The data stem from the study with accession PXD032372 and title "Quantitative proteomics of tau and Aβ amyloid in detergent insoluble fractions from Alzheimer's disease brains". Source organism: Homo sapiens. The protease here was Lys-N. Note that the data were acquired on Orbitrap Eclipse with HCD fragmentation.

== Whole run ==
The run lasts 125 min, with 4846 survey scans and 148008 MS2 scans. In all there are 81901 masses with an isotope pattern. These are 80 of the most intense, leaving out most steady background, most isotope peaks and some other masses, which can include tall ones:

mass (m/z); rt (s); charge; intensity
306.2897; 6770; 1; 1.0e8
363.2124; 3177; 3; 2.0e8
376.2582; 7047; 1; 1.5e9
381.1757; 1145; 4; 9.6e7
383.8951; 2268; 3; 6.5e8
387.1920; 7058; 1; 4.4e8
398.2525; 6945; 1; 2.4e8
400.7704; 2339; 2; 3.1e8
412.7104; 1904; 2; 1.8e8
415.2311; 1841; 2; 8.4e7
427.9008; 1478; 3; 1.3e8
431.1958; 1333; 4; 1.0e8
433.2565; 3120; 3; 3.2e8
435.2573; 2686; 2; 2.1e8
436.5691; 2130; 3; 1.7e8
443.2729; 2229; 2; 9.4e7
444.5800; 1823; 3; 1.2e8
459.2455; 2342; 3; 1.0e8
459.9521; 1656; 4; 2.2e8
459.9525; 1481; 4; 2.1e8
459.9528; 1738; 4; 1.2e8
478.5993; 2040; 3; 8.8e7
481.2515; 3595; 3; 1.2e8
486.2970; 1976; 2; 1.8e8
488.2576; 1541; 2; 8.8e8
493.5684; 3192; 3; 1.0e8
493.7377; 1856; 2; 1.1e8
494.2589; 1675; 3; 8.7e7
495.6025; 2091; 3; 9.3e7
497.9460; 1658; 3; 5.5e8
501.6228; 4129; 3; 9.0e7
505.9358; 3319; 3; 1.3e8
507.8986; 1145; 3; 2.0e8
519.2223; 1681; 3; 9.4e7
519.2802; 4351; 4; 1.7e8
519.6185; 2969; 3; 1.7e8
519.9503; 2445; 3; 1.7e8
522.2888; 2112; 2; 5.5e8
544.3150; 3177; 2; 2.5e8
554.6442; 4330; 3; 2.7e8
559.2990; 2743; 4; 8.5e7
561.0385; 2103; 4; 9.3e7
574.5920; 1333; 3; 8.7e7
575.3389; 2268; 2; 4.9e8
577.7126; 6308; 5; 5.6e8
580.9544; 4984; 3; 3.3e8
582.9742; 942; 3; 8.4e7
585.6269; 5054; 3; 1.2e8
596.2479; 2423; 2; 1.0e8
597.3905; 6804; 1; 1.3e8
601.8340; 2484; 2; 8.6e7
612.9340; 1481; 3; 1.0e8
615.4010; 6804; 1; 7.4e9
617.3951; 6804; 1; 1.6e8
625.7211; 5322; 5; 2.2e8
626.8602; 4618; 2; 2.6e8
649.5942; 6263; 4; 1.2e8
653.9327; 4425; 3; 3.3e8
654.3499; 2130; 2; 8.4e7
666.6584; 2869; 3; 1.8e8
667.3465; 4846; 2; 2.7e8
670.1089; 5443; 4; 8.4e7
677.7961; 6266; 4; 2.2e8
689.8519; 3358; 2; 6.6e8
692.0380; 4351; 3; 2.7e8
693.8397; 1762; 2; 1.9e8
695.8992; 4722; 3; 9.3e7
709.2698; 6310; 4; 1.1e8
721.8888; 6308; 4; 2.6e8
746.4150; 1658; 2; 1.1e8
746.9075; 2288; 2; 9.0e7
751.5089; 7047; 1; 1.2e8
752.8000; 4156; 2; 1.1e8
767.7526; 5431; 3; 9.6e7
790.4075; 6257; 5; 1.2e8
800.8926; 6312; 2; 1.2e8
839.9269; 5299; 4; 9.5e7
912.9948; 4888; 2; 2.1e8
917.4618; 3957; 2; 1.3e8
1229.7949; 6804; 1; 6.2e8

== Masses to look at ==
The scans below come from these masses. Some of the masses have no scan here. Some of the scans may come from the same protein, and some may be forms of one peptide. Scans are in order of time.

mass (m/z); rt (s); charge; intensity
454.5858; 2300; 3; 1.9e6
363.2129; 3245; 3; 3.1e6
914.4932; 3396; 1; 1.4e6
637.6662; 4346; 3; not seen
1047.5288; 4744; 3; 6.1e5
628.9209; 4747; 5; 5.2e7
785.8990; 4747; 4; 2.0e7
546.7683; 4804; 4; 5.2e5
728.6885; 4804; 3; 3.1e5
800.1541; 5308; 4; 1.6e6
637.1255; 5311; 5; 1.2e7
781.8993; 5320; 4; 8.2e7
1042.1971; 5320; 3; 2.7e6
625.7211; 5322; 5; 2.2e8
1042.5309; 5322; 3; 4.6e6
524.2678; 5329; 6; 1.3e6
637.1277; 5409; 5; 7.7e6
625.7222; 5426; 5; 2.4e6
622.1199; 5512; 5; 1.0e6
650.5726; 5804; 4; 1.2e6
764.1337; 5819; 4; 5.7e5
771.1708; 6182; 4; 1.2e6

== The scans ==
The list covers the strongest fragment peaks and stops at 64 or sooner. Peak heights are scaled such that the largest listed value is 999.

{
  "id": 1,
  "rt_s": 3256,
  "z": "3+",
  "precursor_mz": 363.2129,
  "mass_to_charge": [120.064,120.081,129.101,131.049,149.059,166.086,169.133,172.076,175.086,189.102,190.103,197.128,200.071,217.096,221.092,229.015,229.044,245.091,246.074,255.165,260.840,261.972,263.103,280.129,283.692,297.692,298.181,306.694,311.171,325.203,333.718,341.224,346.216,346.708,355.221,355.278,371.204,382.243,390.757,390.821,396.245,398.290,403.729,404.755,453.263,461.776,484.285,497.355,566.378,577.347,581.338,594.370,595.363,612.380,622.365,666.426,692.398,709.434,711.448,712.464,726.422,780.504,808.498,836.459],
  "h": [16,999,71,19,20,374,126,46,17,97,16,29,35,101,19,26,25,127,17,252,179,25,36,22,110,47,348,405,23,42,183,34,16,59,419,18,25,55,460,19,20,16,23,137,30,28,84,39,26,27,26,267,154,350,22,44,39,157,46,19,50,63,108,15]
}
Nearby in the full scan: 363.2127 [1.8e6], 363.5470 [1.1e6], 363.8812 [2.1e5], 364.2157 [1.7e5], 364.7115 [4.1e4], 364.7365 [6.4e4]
Fragment matches: 166.09 y1 +F | 280.13 y2 +N | 398.29 b3 +KLR | 497.36 b4 +V | 612.38 b5 +D | 306.69 b5++ | 709.43 b6 +P | 355.22 b6++ | 808.50 b7 +V | 404.76 b7++ | 461.78 b8++ +N | 263.10 y2-NH3 | 594.37 b5-H2O | 297.69 b5-H2O++ | 298.18 b5-NH3++ | 346.22 b6-H2O++ | 346.71 b6-NH3++ | 396.25 b7-NH3++ | 453.26 b8-NH3++ | 780.50 a7 | 169.13 int. PV-CO | 197.13 int. PV | 311.17 int. PVN | 371.20 int. RVD | 484.29 int. LRVD | 120.08 Imm-F
Proposed sequence: KLRVDPVNF - confident
Source protein: Hemoglobin subunit alpha (HBA1, P69905) (or a close relative)

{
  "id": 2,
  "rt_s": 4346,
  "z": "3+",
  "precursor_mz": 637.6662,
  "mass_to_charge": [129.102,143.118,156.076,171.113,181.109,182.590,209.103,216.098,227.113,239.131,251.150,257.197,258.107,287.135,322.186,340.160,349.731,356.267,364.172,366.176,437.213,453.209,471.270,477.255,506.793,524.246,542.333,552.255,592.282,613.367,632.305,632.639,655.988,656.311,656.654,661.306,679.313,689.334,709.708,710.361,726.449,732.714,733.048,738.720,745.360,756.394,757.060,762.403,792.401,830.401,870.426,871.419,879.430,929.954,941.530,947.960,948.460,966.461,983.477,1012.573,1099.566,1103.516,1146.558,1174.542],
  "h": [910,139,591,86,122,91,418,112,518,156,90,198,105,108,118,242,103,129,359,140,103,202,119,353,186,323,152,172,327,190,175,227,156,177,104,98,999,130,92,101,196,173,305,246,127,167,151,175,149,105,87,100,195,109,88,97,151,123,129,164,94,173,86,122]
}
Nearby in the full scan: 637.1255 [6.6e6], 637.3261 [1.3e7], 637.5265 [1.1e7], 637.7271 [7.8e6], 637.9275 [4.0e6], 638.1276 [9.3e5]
Fragment matches: 257.20 b2 +KK | 129.10 b2++ | 356.27 b3 +V | 542.33 b5 +AD | 613.37 b6 +A | 726.45 b7 +L | 941.53 b9 +TN | 471.27 b9++ | 1012.57 b10 +A | 506.79 b10++
Proposed sequence: KKVADALTNAVAHVDDM(+15.99)P - possible or KKVADALTNAVAHVDDMP(+15.99) - unlikely
Source protein: Hemoglobin subunit alpha (HBA1, P69905) (or a close relative), if the peptide is right

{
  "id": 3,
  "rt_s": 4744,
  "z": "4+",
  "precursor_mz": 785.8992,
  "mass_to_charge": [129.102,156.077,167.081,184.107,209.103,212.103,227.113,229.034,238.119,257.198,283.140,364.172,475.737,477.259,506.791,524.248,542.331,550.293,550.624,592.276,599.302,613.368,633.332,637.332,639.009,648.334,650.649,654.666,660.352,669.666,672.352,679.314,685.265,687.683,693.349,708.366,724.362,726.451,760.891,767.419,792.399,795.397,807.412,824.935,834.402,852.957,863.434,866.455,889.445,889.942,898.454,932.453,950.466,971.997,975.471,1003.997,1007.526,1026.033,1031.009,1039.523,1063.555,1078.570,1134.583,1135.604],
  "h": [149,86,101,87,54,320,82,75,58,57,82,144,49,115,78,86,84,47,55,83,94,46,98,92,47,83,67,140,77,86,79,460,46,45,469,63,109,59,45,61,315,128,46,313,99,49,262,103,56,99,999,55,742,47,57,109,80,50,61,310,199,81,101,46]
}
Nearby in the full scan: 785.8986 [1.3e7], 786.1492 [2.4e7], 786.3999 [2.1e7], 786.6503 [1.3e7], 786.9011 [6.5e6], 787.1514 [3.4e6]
Fragment matches: 156.08 y1 +H | 227.11 y2 +A | 364.17 y3 +H | 477.26 y4 +L | 592.28 y5 +D | 679.31 y6 +S | 792.40 y7 +L | 863.43 y8 +A | 950.47 y9 +S | 475.74 y9++ | 1063.56 y10 +L | 1134.58 y11 +A | 257.20 b2 +KK | 129.10 b2++ | 542.33 b5 +VAD | 613.37 b6 +A | 726.45 b7 +L | 506.79 b10++ +TNA | 767.42 b15++ | 824.94 b16++ +D | 550.29 b16+++ | 898.45 b17++ +M(+15.99) | 599.30 b17+++ | 1004.00 b19++ +PN | 669.67 b19+++ | 1039.52 b20++ +A | 693.35 b20+++ | 209.10 y2-H2O | 932.45 y9-H2O | 889.45 b17-H2O++ | 889.94 b17-NH3++ | 1031.01 b20-NH3++ | 184.11 int. PN-CO | 212.10 int. PN | 283.14 int. PNA | 550.62 b16+++ isotope
Proposed sequence: KKVADALTNAVAHVDDM(+15.99)PNALSALSDLHAH - confident
Source protein: Hemoglobin subunit alpha (HBA1, P69905) (or a close relative)

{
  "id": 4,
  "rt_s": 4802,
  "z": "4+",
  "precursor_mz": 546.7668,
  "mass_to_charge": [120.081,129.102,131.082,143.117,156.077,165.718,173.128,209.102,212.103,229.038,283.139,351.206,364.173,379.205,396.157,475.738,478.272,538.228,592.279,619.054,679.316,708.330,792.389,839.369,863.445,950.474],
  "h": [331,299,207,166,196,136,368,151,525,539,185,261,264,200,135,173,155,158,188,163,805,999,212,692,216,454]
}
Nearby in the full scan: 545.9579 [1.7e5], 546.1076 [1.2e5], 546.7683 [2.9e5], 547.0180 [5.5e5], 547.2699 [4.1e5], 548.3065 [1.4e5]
Relative to scan 3, the neutral mass is about 956.53 Da lighter. The peaks in common include that scan's y1, y3, y5, y6, y7, y8, y9 and y9++.
Fragment matches: 156.08 y1 +H | 364.17 y3 +HA | 592.28 y5 +DL | 679.32 y6 +S | 792.39 y7 +L | 863.45 y8 +A | 950.47 y9 +S | 475.74 y9++ | 379.21 b4 | 478.27 b5 +V | 708.33 b7 +DD | 839.37 b8 +M | 209.10 y2-H2O | 143.12 a2 | 212.10 int. PN | 283.14 int. PNA
Proposed sequence: AVAHVDDMPNALSALSDLHAH - confident
Source protein: Hemoglobin subunit alpha (HBA1, P69905) (or a close relative)

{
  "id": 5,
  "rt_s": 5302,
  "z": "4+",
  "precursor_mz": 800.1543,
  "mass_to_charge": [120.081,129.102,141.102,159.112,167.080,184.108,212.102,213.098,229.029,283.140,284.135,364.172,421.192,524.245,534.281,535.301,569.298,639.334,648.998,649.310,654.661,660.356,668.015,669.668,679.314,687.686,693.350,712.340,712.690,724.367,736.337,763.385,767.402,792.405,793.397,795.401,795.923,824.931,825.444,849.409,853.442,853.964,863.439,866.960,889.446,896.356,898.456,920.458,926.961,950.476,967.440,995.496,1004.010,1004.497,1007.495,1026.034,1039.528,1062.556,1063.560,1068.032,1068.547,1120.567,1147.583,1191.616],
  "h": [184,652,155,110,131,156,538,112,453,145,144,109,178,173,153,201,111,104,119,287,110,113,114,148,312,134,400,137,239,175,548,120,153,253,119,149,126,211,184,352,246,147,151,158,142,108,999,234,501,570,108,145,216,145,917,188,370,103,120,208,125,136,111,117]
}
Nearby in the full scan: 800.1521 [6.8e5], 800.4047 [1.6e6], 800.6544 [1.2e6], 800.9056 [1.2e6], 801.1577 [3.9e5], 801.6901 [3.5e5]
Fragment matches: 213.10 y1 +H(+57.02) | 284.14 y2 +A | 421.19 y3 +H | 534.28 y4 +L | 649.31 y5 +D | 736.34 y6 +S | 849.41 y7 +L | 920.46 y8 +A | 1007.50 y9 +S | 1120.57 y10 +L | 1191.62 y11 +A | 129.10 b2++ +KK | 824.93 b16++ | 898.46 b17++ +M(+15.99) | 1004.01 b19++ +PN | 669.67 b19+++ | 1039.53 b20++ +A | 693.35 b20+++ | 889.45 b17-H2O++ | 995.50 b19-NH3++ | 184.11 int. PN-CO | 212.10 int. PN | 283.14 int. PNA
Proposed sequence: KKVADALTNAVAHVDDM(+15.99)PNALSALSDLHAH(+57.02) - possible
Source protein: Hemoglobin subunit alpha (HBA1, P69905) (or a close relative), if the peptide is right

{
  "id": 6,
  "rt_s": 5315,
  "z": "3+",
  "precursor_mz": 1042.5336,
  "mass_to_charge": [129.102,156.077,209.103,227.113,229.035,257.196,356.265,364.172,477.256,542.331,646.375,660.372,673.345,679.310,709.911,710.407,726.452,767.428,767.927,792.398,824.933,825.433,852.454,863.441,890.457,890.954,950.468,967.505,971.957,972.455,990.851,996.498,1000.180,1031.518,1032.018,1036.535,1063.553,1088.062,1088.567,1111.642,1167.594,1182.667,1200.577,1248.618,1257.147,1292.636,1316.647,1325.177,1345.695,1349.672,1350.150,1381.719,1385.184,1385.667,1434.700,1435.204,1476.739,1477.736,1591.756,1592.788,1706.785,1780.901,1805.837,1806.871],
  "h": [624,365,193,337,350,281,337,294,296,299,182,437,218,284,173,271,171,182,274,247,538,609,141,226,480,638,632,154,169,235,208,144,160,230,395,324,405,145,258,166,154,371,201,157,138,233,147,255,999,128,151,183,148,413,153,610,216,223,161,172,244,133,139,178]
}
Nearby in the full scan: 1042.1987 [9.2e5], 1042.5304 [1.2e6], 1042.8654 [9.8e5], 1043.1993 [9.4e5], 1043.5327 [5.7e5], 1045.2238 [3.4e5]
Fragment matches: 156.08 y1 +H | 227.11 y2 +A | 364.17 y3 +H | 477.26 y4 +L | 679.31 y6 +SD | 792.40 y7 +L | 863.44 y8 +A | 950.47 y9 +S | 1063.55 y10 +L | 1248.62 y12 +NA | 1345.70 y13 +P | 673.35 y13++ | 1476.74 y14 +M | 1591.76 y15 +D | 1706.79 y16 +D | 1805.84 y17 +V | 971.96 y18++ +H | 1385.18 y27++ | 1434.70 y28++ +V | 257.20 b2 +KK | 129.10 b2++ | 356.27 b3 +V | 542.33 b5 +AD | 726.45 b7 +AL | 1111.64 b11 | 1182.67 b12 +A | 660.37 b13++ +H | 709.91 b14++ +V | 767.43 b15++ +D | 824.93 b16++ +D | 890.46 b17++ +M | 1031.52 b20++ +PNA | 1088.06 b21++ +L | 209.10 y2-H2O | 1036.54 p-NH3+++ | 710.41 b14++ isotope | 767.93 b15++ isotope | 825.43 b16++ isotope | 890.95 b17++ isotope | 972.46 y18++ isotope | 1032.02 b20++ isotope | 1088.57 b21++ isotope | 1435.20 y28++ isotope | 1477.74 y14 isotope
Proposed sequence: KKVADALTNAVAHVDDMPNALSALSDLHAH via the M+1 peak - possible or KKVADALTN(+0.98)AVAHVDDMPNALSALSDLHAH - unlikely
Source protein: Hemoglobin subunit alpha (HBA1, P69905) (or a close relative), if the peptide is right

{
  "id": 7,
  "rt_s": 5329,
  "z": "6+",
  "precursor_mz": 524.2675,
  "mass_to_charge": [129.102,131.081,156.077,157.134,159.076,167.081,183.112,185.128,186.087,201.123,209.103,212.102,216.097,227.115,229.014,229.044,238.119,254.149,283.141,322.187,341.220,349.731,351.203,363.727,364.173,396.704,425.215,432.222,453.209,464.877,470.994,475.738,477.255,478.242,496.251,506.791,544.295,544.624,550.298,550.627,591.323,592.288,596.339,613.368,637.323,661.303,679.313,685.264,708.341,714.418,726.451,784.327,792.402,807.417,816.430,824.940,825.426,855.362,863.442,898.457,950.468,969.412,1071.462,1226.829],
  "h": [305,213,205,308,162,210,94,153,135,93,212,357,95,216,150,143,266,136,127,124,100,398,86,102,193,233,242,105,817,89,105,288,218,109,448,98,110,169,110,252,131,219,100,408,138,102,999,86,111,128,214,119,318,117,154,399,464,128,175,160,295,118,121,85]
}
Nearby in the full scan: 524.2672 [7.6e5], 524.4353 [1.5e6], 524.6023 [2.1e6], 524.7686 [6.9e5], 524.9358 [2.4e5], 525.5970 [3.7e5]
The same neutral mass as scan 3, at another charge, but 10 min later. Shared peaks include scan 3's y3, y4, y5, y6, y7, y8, y9 and y9++.
Fragment matches: 156.08 y1 +H | 227.12 y2 +A | 364.17 y3 +H | 477.26 y4 +L | 592.29 y5 +D | 679.31 y6 +S | 792.40 y7 +L | 396.70 y7++ | 863.44 y8 +A | 432.22 y8++ | 950.47 y9 +S | 475.74 y9++ | 129.10 b2++ +KK | 613.37 b6 | 726.45 b7 +L | 363.73 b7++ | 506.79 b10++ +TNA | 824.94 b16++ | 550.30 b16+++ | 898.46 b17++ +M(+15.99) | 209.10 y2-H2O | 661.30 y6-H2O | 596.34 b6-NH3 | 816.43 b16-NH3++ | 131.08 int. SA-CO | 157.13 int. AL-CO | 159.08 int. SA | 183.11 int. LS-H2O | 185.13 int. AL | 186.09 int. NA | 201.12 int. LS | 212.10 int. PN | 216.10 int. TN | 283.14 int. PNA | 322.19 int. LHA | 453.21 int. SDLH
Proposed sequence: KKVADALTNAVAHVDDM(+15.99)PNALSALSDLHAH - confident
Source protein: Hemoglobin subunit alpha (HBA1, P69905) (or a close relative)

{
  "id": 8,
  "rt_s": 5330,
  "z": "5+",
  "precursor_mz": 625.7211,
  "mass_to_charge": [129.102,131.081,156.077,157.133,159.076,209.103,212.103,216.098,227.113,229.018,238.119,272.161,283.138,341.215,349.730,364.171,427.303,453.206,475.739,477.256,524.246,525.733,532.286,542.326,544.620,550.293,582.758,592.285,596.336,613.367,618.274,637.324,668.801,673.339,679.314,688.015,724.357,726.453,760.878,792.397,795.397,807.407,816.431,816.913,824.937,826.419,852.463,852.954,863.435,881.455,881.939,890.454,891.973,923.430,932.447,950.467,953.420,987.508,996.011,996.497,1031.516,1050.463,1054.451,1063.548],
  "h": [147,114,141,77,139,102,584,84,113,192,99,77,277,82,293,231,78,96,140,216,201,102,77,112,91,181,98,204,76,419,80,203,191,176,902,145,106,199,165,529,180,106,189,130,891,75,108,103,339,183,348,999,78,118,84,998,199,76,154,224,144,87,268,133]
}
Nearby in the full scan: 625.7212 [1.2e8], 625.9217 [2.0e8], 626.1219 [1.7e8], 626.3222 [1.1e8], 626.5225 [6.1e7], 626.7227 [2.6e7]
Compared with scan 7, this peptide measures about 15.99 Da lighter. Shared peaks include scan 7's y3, y4, y5, y6, y7, y8, y9 and y9++. Moved by the same mass, divided by the ion's charge: scan 7's b17++ to 890.45.
Fragment matches: 156.08 y1 +H | 227.11 y2 +A | 364.17 y3 +H | 477.26 y4 +L | 592.29 y5 +D | 679.31 y6 +S | 792.40 y7 +L | 863.44 y8 +A | 950.47 y9 +S | 475.74 y9++ | 1063.55 y10 +L | 532.29 y10++ | 673.34 y13++ +PNA | 129.10 b2++ +KK | 427.30 b4 +VA | 542.33 b5 +D | 613.37 b6 +A | 726.45 b7 +L | 824.94 b16++ | 550.29 b16+++ | 890.45 b17++ +M | 996.01 b19++ +PN | 1031.52 b20++ +A | 688.02 b20+++ | 209.10 y2-H2O | 932.45 y9-H2O | 596.34 b6-NH3 | 816.43 b16-NH3++ | 881.46 b17-H2O++ | 881.94 b17-NH3++ | 131.08 int. SA-CO | 159.08 int. SA | 212.10 int. PN | 216.10 int. TN | 272.16 int. ALS | 283.14 int. PNA | 453.21 int. SDLH
Proposed sequence: KKVADALTNAVAHVDDMPNALSALSDLHAH - confident
Source protein: Hemoglobin subunit alpha (HBA1, P69905) (or a close relative)

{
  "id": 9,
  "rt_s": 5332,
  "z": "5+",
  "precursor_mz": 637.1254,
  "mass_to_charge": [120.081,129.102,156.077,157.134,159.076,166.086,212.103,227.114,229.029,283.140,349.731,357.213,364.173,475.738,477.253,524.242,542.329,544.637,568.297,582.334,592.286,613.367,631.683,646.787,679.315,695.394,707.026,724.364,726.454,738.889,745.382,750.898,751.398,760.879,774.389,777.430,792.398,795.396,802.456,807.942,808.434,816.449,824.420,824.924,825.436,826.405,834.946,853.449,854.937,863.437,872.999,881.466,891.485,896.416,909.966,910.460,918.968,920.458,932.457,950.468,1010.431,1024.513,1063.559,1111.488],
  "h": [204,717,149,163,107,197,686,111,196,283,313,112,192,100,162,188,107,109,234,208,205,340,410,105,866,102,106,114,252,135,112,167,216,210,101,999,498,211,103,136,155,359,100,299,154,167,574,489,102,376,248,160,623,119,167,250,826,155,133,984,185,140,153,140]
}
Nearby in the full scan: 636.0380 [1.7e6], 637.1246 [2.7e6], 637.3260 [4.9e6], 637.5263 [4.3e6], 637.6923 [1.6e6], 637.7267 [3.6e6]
Fragment matches: 156.08 y1 +H | 227.11 y2 +A | 364.17 y3 +H | 477.25 y4 +L | 592.29 y5 +D | 679.32 y6 +S | 792.40 y7 +L | 863.44 y8 +A | 950.47 y9 +S | 475.74 y9++ | 1063.56 y10 +L | 129.10 b2++ +KK | 542.33 b5 +VAD | 613.37 b6 +A | 726.45 b7 +L | 853.45 b16++ | 918.97 b17++ +M | 1024.51 b19++ +PN | 707.03 b20+++ +A | 774.39 y7-H2O | 932.46 y9-H2O | 909.97 b17-H2O++ | 910.46 b17-NH3++ | 159.08 int. SA | 212.10 int. PN | 283.14 int. PNA
Proposed sequence: KKVADALTNAVAH(+57.02)VDDMPNALSALSDLHAH - possible or KKVADALTNAVAHVD(+57.02)DMPNALSALSDLHAH - unlikely or KKVADALTNAVAHVDD(+57.02)MPNALSALSDLHAH - unlikely
Source protein: Hemoglobin subunit alpha (HBA1, P69905) (or a close relative), if the peptide is right

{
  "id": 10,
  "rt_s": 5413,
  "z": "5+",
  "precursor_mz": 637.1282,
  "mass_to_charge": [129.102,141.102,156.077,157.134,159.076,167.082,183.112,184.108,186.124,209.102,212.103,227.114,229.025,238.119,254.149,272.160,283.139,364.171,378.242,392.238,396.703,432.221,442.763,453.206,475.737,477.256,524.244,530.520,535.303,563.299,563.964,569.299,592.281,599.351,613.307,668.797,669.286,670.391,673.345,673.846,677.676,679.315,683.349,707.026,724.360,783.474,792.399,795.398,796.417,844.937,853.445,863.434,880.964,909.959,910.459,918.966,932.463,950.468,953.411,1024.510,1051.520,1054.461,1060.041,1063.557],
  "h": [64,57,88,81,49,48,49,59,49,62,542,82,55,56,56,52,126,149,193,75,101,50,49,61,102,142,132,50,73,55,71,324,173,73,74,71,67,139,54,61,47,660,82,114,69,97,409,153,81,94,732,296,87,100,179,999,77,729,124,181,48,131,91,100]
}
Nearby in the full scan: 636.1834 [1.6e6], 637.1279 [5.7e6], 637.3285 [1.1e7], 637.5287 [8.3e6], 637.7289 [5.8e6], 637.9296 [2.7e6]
Relative to scan 8, this peptide measures about 57.04 Da heavier. The peaks in common include that scan's y5, y6, y7, y8, y9, y9++, y10 and y13++. Shifted by that mass, divided by the ion's charge: that scan's b5 to 599.35, b6 to 670.39, b7 to 783.47, b16++ to 853.45, b16+++ to 569.30.
Fragment matches: 156.08 y1 +H | 227.11 y2 +A | 364.17 y3 +H | 477.26 y4 +L | 592.28 y5 +D | 679.32 y6 +S | 792.40 y7 +L | 396.70 y7++ | 863.43 y8 +A | 432.22 y8++ | 950.47 y9 +S | 475.74 y9++ | 1063.56 y10 +L | 673.35 y13++ +PNA | 186.12 b1 +(+57.02)-K | 599.35 b5 | 670.39 b6 +A | 783.47 b7 +L | 392.24 b7++ | 442.76 b8++ +T | 535.30 b10++ +NA | 853.45 b16++ | 569.30 b16+++ | 918.97 b17++ +M | 1024.51 b19++ +PN | 683.35 b19+++ | 1060.04 b20++ +A | 707.03 b20+++ | 209.10 y2-H2O | 932.46 y9-H2O | 844.94 b16-NH3++ | 909.96 b17-H2O++ | 910.46 b17-NH3++ | 1051.52 b20-NH3++ | 159.08 int. SA | 184.11 int. PN-CO | 212.10 int. PN | 254.15 int. ALS-H2O | 272.16 int. ALS | 283.14 int. PNA | 453.21 int. SDLH | 673.85 y13++ isotope
Proposed sequence: (+57.02)-KKVADALTNAVAHVDDMPNALSALSDLHAH - possible or K(+57.02)KVADALTNAVAHVDDMPNALSALSDLHAH - unlikely or KK(+57.02)VADALTNAVAHVDDMPNALSALSDLHAH - unlikely
Source protein: Hemoglobin subunit alpha (HBA1, P69905) (or a close relative), if the peptide is right

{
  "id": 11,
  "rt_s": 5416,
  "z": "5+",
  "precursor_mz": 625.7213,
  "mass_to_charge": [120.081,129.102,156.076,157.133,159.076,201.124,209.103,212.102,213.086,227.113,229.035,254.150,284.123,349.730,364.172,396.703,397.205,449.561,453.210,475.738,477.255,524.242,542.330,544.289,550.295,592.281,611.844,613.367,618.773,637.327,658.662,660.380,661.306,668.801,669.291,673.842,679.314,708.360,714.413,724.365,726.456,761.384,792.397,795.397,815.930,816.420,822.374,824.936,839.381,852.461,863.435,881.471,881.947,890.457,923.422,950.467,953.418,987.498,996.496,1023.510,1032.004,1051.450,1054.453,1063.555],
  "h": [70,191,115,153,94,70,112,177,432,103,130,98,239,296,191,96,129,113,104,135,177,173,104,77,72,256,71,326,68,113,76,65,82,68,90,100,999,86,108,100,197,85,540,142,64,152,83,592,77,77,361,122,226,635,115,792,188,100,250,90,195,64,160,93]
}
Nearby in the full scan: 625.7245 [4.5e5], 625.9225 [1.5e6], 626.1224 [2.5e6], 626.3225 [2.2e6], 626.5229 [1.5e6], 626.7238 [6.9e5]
The same precursor as scan 8. The peaks in common include that scan's y4, y5, y6, y7, y8, y9, y9++ and y10.
Fragment matches: 156.08 y1 +H | 227.11 y2 +A | 364.17 y3 +H | 477.26 y4 +L | 592.28 y5 +D | 679.31 y6 +S | 792.40 y7 +L | 396.70 y7++ | 863.44 y8 +A | 950.47 y9 +S | 475.74 y9++ | 1063.56 y10 +L | 129.10 b2++ +KK | 542.33 b5 +VAD | 613.37 b6 +A | 726.46 b7 +L | 660.38 b13++ | 824.94 b16++ +VDD | 550.30 b16+++ | 890.46 b17++ +M | 209.10 y2-H2O | 661.31 y6-H2O | 815.93 b16-H2O++ | 816.42 b16-NH3++ | 881.95 b17-NH3++ | 987.50 b19-NH3++ | 159.08 int. SA | 201.12 int. LS | 212.10 int. PN | 453.21 int. SDLH
Proposed sequence: KKVADALTNAVAHVDDMPNALSALSDLHAH - confident
Source protein: Hemoglobin subunit alpha (HBA1, P69905) (or a close relative)

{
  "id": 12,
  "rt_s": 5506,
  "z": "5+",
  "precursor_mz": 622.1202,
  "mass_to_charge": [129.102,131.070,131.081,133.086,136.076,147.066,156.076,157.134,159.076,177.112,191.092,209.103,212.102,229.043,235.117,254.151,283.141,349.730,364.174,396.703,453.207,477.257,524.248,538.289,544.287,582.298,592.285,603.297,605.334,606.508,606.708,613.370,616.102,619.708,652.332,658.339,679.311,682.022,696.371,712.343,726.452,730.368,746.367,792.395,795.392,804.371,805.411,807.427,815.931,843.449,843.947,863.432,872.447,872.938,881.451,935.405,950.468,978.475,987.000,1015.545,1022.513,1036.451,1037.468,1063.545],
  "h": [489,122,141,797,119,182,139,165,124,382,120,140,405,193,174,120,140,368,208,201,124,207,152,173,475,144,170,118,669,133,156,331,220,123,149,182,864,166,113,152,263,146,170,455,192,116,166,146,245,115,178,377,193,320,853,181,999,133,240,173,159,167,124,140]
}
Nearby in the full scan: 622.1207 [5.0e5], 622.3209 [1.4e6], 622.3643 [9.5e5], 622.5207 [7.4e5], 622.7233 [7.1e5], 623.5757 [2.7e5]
Fragment matches: 156.08 y1 +H | 364.17 y3 +HA | 477.26 y4 +L | 592.29 y5 +D | 679.31 y6 +S | 792.40 y7 +L | 396.70 y7++ | 863.43 y8 +A | 950.47 y9 +S | 1063.55 y10 +L | 129.10 b2++ +KK | 613.37 b6 | 726.45 b7 +L | 815.93 b16++ | 544.29 b16+++ | 881.45 b17++ +M | 987.00 b19++ +PN | 658.34 b19+++ | 1022.51 b20++ +A | 682.02 b20+++ | 209.10 y2-H2O | 807.43 b16-NH3++ | 872.45 b17-H2O++ | 872.94 b17-NH3++ | 978.48 b19-NH3++ | 131.08 int. SA-CO | 159.08 int. SA | 212.10 int. PN | 283.14 int. PNA | 453.21 int. SDLH
Proposed sequence: KKVADALTNAVAHVD(-18.01)DMPNALSALSDLHAH - unlikely or KKVADALTNAVAHVDD(-18.01)MPNALSALSDLHAH - unlikely or KKVADALT(-18.01)NAVAHVDDMPNALSALSDLHAH - unlikely
Source protein: Hemoglobin subunit alpha (HBA1, P69905) (or a close relative)

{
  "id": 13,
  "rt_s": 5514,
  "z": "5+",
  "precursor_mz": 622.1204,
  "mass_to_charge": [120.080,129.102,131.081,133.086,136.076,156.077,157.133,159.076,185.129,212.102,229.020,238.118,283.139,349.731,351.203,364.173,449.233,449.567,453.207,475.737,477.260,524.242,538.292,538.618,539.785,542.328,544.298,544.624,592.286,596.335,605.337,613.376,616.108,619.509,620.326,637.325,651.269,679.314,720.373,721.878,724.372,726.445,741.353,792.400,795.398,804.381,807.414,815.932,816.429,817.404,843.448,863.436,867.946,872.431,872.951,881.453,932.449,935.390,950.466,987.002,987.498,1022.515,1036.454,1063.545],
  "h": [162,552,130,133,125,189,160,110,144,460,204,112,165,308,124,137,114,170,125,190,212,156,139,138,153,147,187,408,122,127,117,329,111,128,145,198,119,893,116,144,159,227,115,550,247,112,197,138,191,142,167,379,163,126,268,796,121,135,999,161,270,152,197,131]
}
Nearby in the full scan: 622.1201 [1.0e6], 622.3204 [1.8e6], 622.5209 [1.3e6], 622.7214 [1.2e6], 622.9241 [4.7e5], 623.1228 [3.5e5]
Fragment matches: 156.08 y1 +H | 364.17 y3 +HA | 477.26 y4 +L | 592.29 y5 +D | 679.31 y6 +S | 792.40 y7 +L | 863.44 y8 +A | 950.47 y9 +S | 475.74 y9++ | 1063.55 y10 +L | 449.23 y13+++ +PNA | 129.10 b2++ +KK | 542.33 b5 +VAD | 613.38 b6 +A | 726.45 b7 +L | 815.93 b16++ | 544.30 b16+++ | 881.45 b17++ +M | 620.33 b18+++ +P | 987.00 b19++ +N | 1022.52 b20++ +A | 932.45 y9-H2O | 596.34 b6-NH3 | 807.41 b16-NH3++ | 872.43 b17-H2O++ | 872.95 b17-NH3++ | 131.08 int. SA-CO | 157.13 int. AL-CO | 159.08 int. SA | 185.13 int. AL | 212.10 int. PN | 283.14 int. PNA | 453.21 int. SDLH | 449.57 y13+++ isotope | 816.43 b16++ isotope | 987.50 b19++ isotope
Proposed sequence: KKVADALTNAVAHVD(-18.01)DMPNALSALSDLHAH - unlikely or KKVADALTNAVAHVDD(-18.01)MPNALSALSDLHAH - unlikely or KKVADALT(-18.01)NAVAHVDDMPNALSALSDLHAH - unlikely
Source protein: Hemoglobin subunit alpha (HBA1, P69905) (or a close relative)

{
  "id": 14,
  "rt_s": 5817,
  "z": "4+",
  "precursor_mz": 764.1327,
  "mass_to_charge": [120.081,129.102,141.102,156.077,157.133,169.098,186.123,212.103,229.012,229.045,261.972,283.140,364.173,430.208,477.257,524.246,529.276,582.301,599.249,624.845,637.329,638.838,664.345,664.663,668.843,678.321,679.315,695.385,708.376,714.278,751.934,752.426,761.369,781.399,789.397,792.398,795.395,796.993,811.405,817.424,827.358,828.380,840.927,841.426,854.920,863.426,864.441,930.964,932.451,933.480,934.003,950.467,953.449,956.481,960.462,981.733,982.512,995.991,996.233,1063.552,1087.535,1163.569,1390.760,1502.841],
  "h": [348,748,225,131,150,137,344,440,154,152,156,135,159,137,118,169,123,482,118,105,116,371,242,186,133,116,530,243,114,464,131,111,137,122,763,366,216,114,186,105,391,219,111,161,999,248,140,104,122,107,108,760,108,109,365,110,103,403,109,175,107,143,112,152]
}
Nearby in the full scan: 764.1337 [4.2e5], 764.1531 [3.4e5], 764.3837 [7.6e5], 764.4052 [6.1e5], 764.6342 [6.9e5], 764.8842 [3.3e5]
Fragment matches: 156.08 y1 +H | 364.17 y3 +HA | 477.26 y4 +L | 679.32 y6 +SD | 792.40 y7 +L | 863.43 y8 +A | 950.47 y9 +S | 1063.55 y10 +L | 186.12 b1 +(+57.02)-K | 789.40 b15++ | 854.92 b16++ +M | 960.46 b18++ +PN | 995.99 b19++ +A | 932.45 y9-H2O | 664.35 y13-H2O++ | 1087.54 b21-NH3++ | 212.10 int. PN | 283.14 int. PNA
Proposed sequence: (+57.02)-KVADALTNAVAHVDDMPNALSALSDLHAH - unlikely or KVADALTNAVAH(+57.02)VDDMPNALSALSDLHAH - unlikely or K(+57.02)VADALTNAVAHVDDMPNALSALSDLHAH - unlikely
Source protein: Hemoglobin subunit alpha (HBA1, P69905) (or a close relative), if the peptide is right

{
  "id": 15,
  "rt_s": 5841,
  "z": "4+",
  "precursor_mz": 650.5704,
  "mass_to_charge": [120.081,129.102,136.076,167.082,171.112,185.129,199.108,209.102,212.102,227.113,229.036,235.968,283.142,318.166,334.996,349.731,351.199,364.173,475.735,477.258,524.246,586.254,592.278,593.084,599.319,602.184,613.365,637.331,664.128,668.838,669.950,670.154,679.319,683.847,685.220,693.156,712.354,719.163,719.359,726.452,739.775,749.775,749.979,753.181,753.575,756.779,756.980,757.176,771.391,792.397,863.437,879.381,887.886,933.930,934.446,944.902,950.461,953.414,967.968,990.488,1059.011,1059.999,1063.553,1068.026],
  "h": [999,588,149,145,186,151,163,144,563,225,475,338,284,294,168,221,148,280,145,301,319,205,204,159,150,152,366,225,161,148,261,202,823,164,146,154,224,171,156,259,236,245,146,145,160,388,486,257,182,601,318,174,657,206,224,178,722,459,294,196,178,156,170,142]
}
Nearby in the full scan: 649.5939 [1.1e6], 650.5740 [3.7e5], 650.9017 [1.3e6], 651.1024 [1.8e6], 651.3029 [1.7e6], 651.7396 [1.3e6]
Against scan 7, the neutral mass is about 541.31 Da lighter. Recurring here: that scan's y3, y4, y5, y6, y7, y8, y9 and y9++.
Fragment matches: 227.11 y2 +AH | 364.17 y3 +H | 477.26 y4 +L | 592.28 y5 +D | 679.32 y6 +S | 792.40 y7 +L | 863.44 y8 +A | 950.46 y9 +S | 475.74 y9++ | 1063.55 y10 +L | 185.13 b2 +AL | 209.10 y2-H2O | 283.14 int. PNA
Proposed sequence: ALTNAVAHVDDM(+15.99)PNALSALSDLHAH - likely or ALTNAVAHVDDMP(+15.99)NALSALSDLHAH - unlikely
Source protein: Hemoglobin subunit alpha (HBA1, P69905) (or a close relative)

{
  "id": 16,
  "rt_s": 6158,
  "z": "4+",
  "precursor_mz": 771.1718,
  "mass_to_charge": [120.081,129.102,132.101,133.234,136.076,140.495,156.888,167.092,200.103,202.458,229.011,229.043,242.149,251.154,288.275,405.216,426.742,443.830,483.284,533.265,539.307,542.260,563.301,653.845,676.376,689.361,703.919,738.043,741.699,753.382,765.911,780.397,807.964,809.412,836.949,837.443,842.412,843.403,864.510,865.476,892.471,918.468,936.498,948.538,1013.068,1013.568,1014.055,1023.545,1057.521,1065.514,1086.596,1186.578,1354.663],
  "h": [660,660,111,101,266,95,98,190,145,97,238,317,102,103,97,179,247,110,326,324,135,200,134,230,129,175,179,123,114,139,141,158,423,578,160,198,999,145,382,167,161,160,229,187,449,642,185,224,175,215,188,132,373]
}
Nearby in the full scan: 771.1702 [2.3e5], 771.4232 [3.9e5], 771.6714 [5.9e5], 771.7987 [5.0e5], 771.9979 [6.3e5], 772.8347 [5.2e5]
Fragment matches: 542.26 y5 | 809.41 y8 +PAV | 405.22 y8++ | 1057.52 y10 +FT | 1186.58 y11 +E | 1354.66 y13 +PA | 426.74 b7++ | 483.28 b8++ +L | 807.96 b14++ | 864.51 b15++ +L | 948.54 b17++ +PA | 1013.07 b18++ +E | 1086.60 b19++ +F | 120.08 Imm-F | 1013.57 b18++ isotope
Proposed sequence: KLLSHC(+57.02)LLVTLAAH(+57.02)LPAEFTPAVHASLD - unlikely
Source protein: Hemoglobin subunit alpha (HBA1, P69905) (or a close relative), if the peptide is right

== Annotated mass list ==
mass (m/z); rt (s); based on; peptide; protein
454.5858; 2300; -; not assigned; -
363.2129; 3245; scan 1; KLRVDPVNF; HBA1 (or a close relative)
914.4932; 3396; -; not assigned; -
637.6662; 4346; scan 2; KKVADALTNAVAHVDDM(+15.99)P (uncertain); HBA1 (or a close relative), if the peptide is right
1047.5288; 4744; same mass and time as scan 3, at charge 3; KKVADALTNAVAHVDDM(+15.99)PNALSALSDLHAH; HBA1 (or a close relative)
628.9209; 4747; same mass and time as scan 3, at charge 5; KKVADALTNAVAHVDDM(+15.99)PNALSALSDLHAH; HBA1 (or a close relative)
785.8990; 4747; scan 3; KKVADALTNAVAHVDDM(+15.99)PNALSALSDLHAH; HBA1 (or a close relative)
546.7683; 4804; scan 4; AVAHVDDMPNALSALSDLHAH; HBA1 (or a close relative)
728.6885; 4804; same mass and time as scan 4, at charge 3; AVAHVDDMPNALSALSDLHAH; HBA1 (or a close relative)
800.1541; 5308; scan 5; KKVADALTNAVAHVDDM(+15.99)PNALSALSDLHAH(+57.02) (only a guess); HBA1 (or a close relative), if the peptide is right
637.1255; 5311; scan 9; KKVADALTNAVAH(+57.02)VDDMPNALSALSDLHAH (only a guess); HBA1 (or a close relative), if the peptide is right
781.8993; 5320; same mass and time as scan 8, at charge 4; KKVADALTNAVAHVDDMPNALSALSDLHAH; HBA1 (or a close relative)
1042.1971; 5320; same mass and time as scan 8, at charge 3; KKVADALTNAVAHVDDMPNALSALSDLHAH; HBA1 (or a close relative)
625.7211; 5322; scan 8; KKVADALTNAVAHVDDMPNALSALSDLHAH; HBA1 (or a close relative)
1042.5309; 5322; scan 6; KKVADALTNAVAHVDDMPNALSALSDLHAH via the M+1 peak (only a guess); HBA1 (or a close relative), if the peptide is right
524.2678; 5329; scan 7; KKVADALTNAVAHVDDM(+15.99)PNALSALSDLHAH; HBA1 (or a close relative)
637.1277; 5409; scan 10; (+57.02)-KKVADALTNAVAHVDDMPNALSALSDLHAH (uncertain); HBA1 (or a close relative), if the peptide is right
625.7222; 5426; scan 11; KKVADALTNAVAHVDDMPNALSALSDLHAH; HBA1 (or a close relative)
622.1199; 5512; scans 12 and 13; KKVADALTNAVAHVD(-18.01)DMPNALSALSDLHAH (site uncertain); HBA1 (or a close relative)
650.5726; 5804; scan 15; ALTNAVAHVDDM(+15.99)PNALSALSDLHAH (site uncertain); HBA1 (or a close relative)
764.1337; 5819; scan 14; (+57.02)-KVADALTNAVAHVDDMPNALSALSDLHAH (only a guess); HBA1 (or a close relative), if the peptide is right
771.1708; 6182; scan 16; KLLSHC(+57.02)LLVTLAAH(+57.02)LPAEFTPAVHASLD (only a guess); HBA1 (or a close relative), if the peptide is right

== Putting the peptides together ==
- Scans 1, 3, 4, 7, 8, 11, 12, 13 and 15: 4 peptides of Hemoglobin subunit alpha (HBA1, P69905). These scans cover residues 61-99 of its 142 residues. Scans 2, 5, 6, 9, 10, 14 and 16 may belong here too.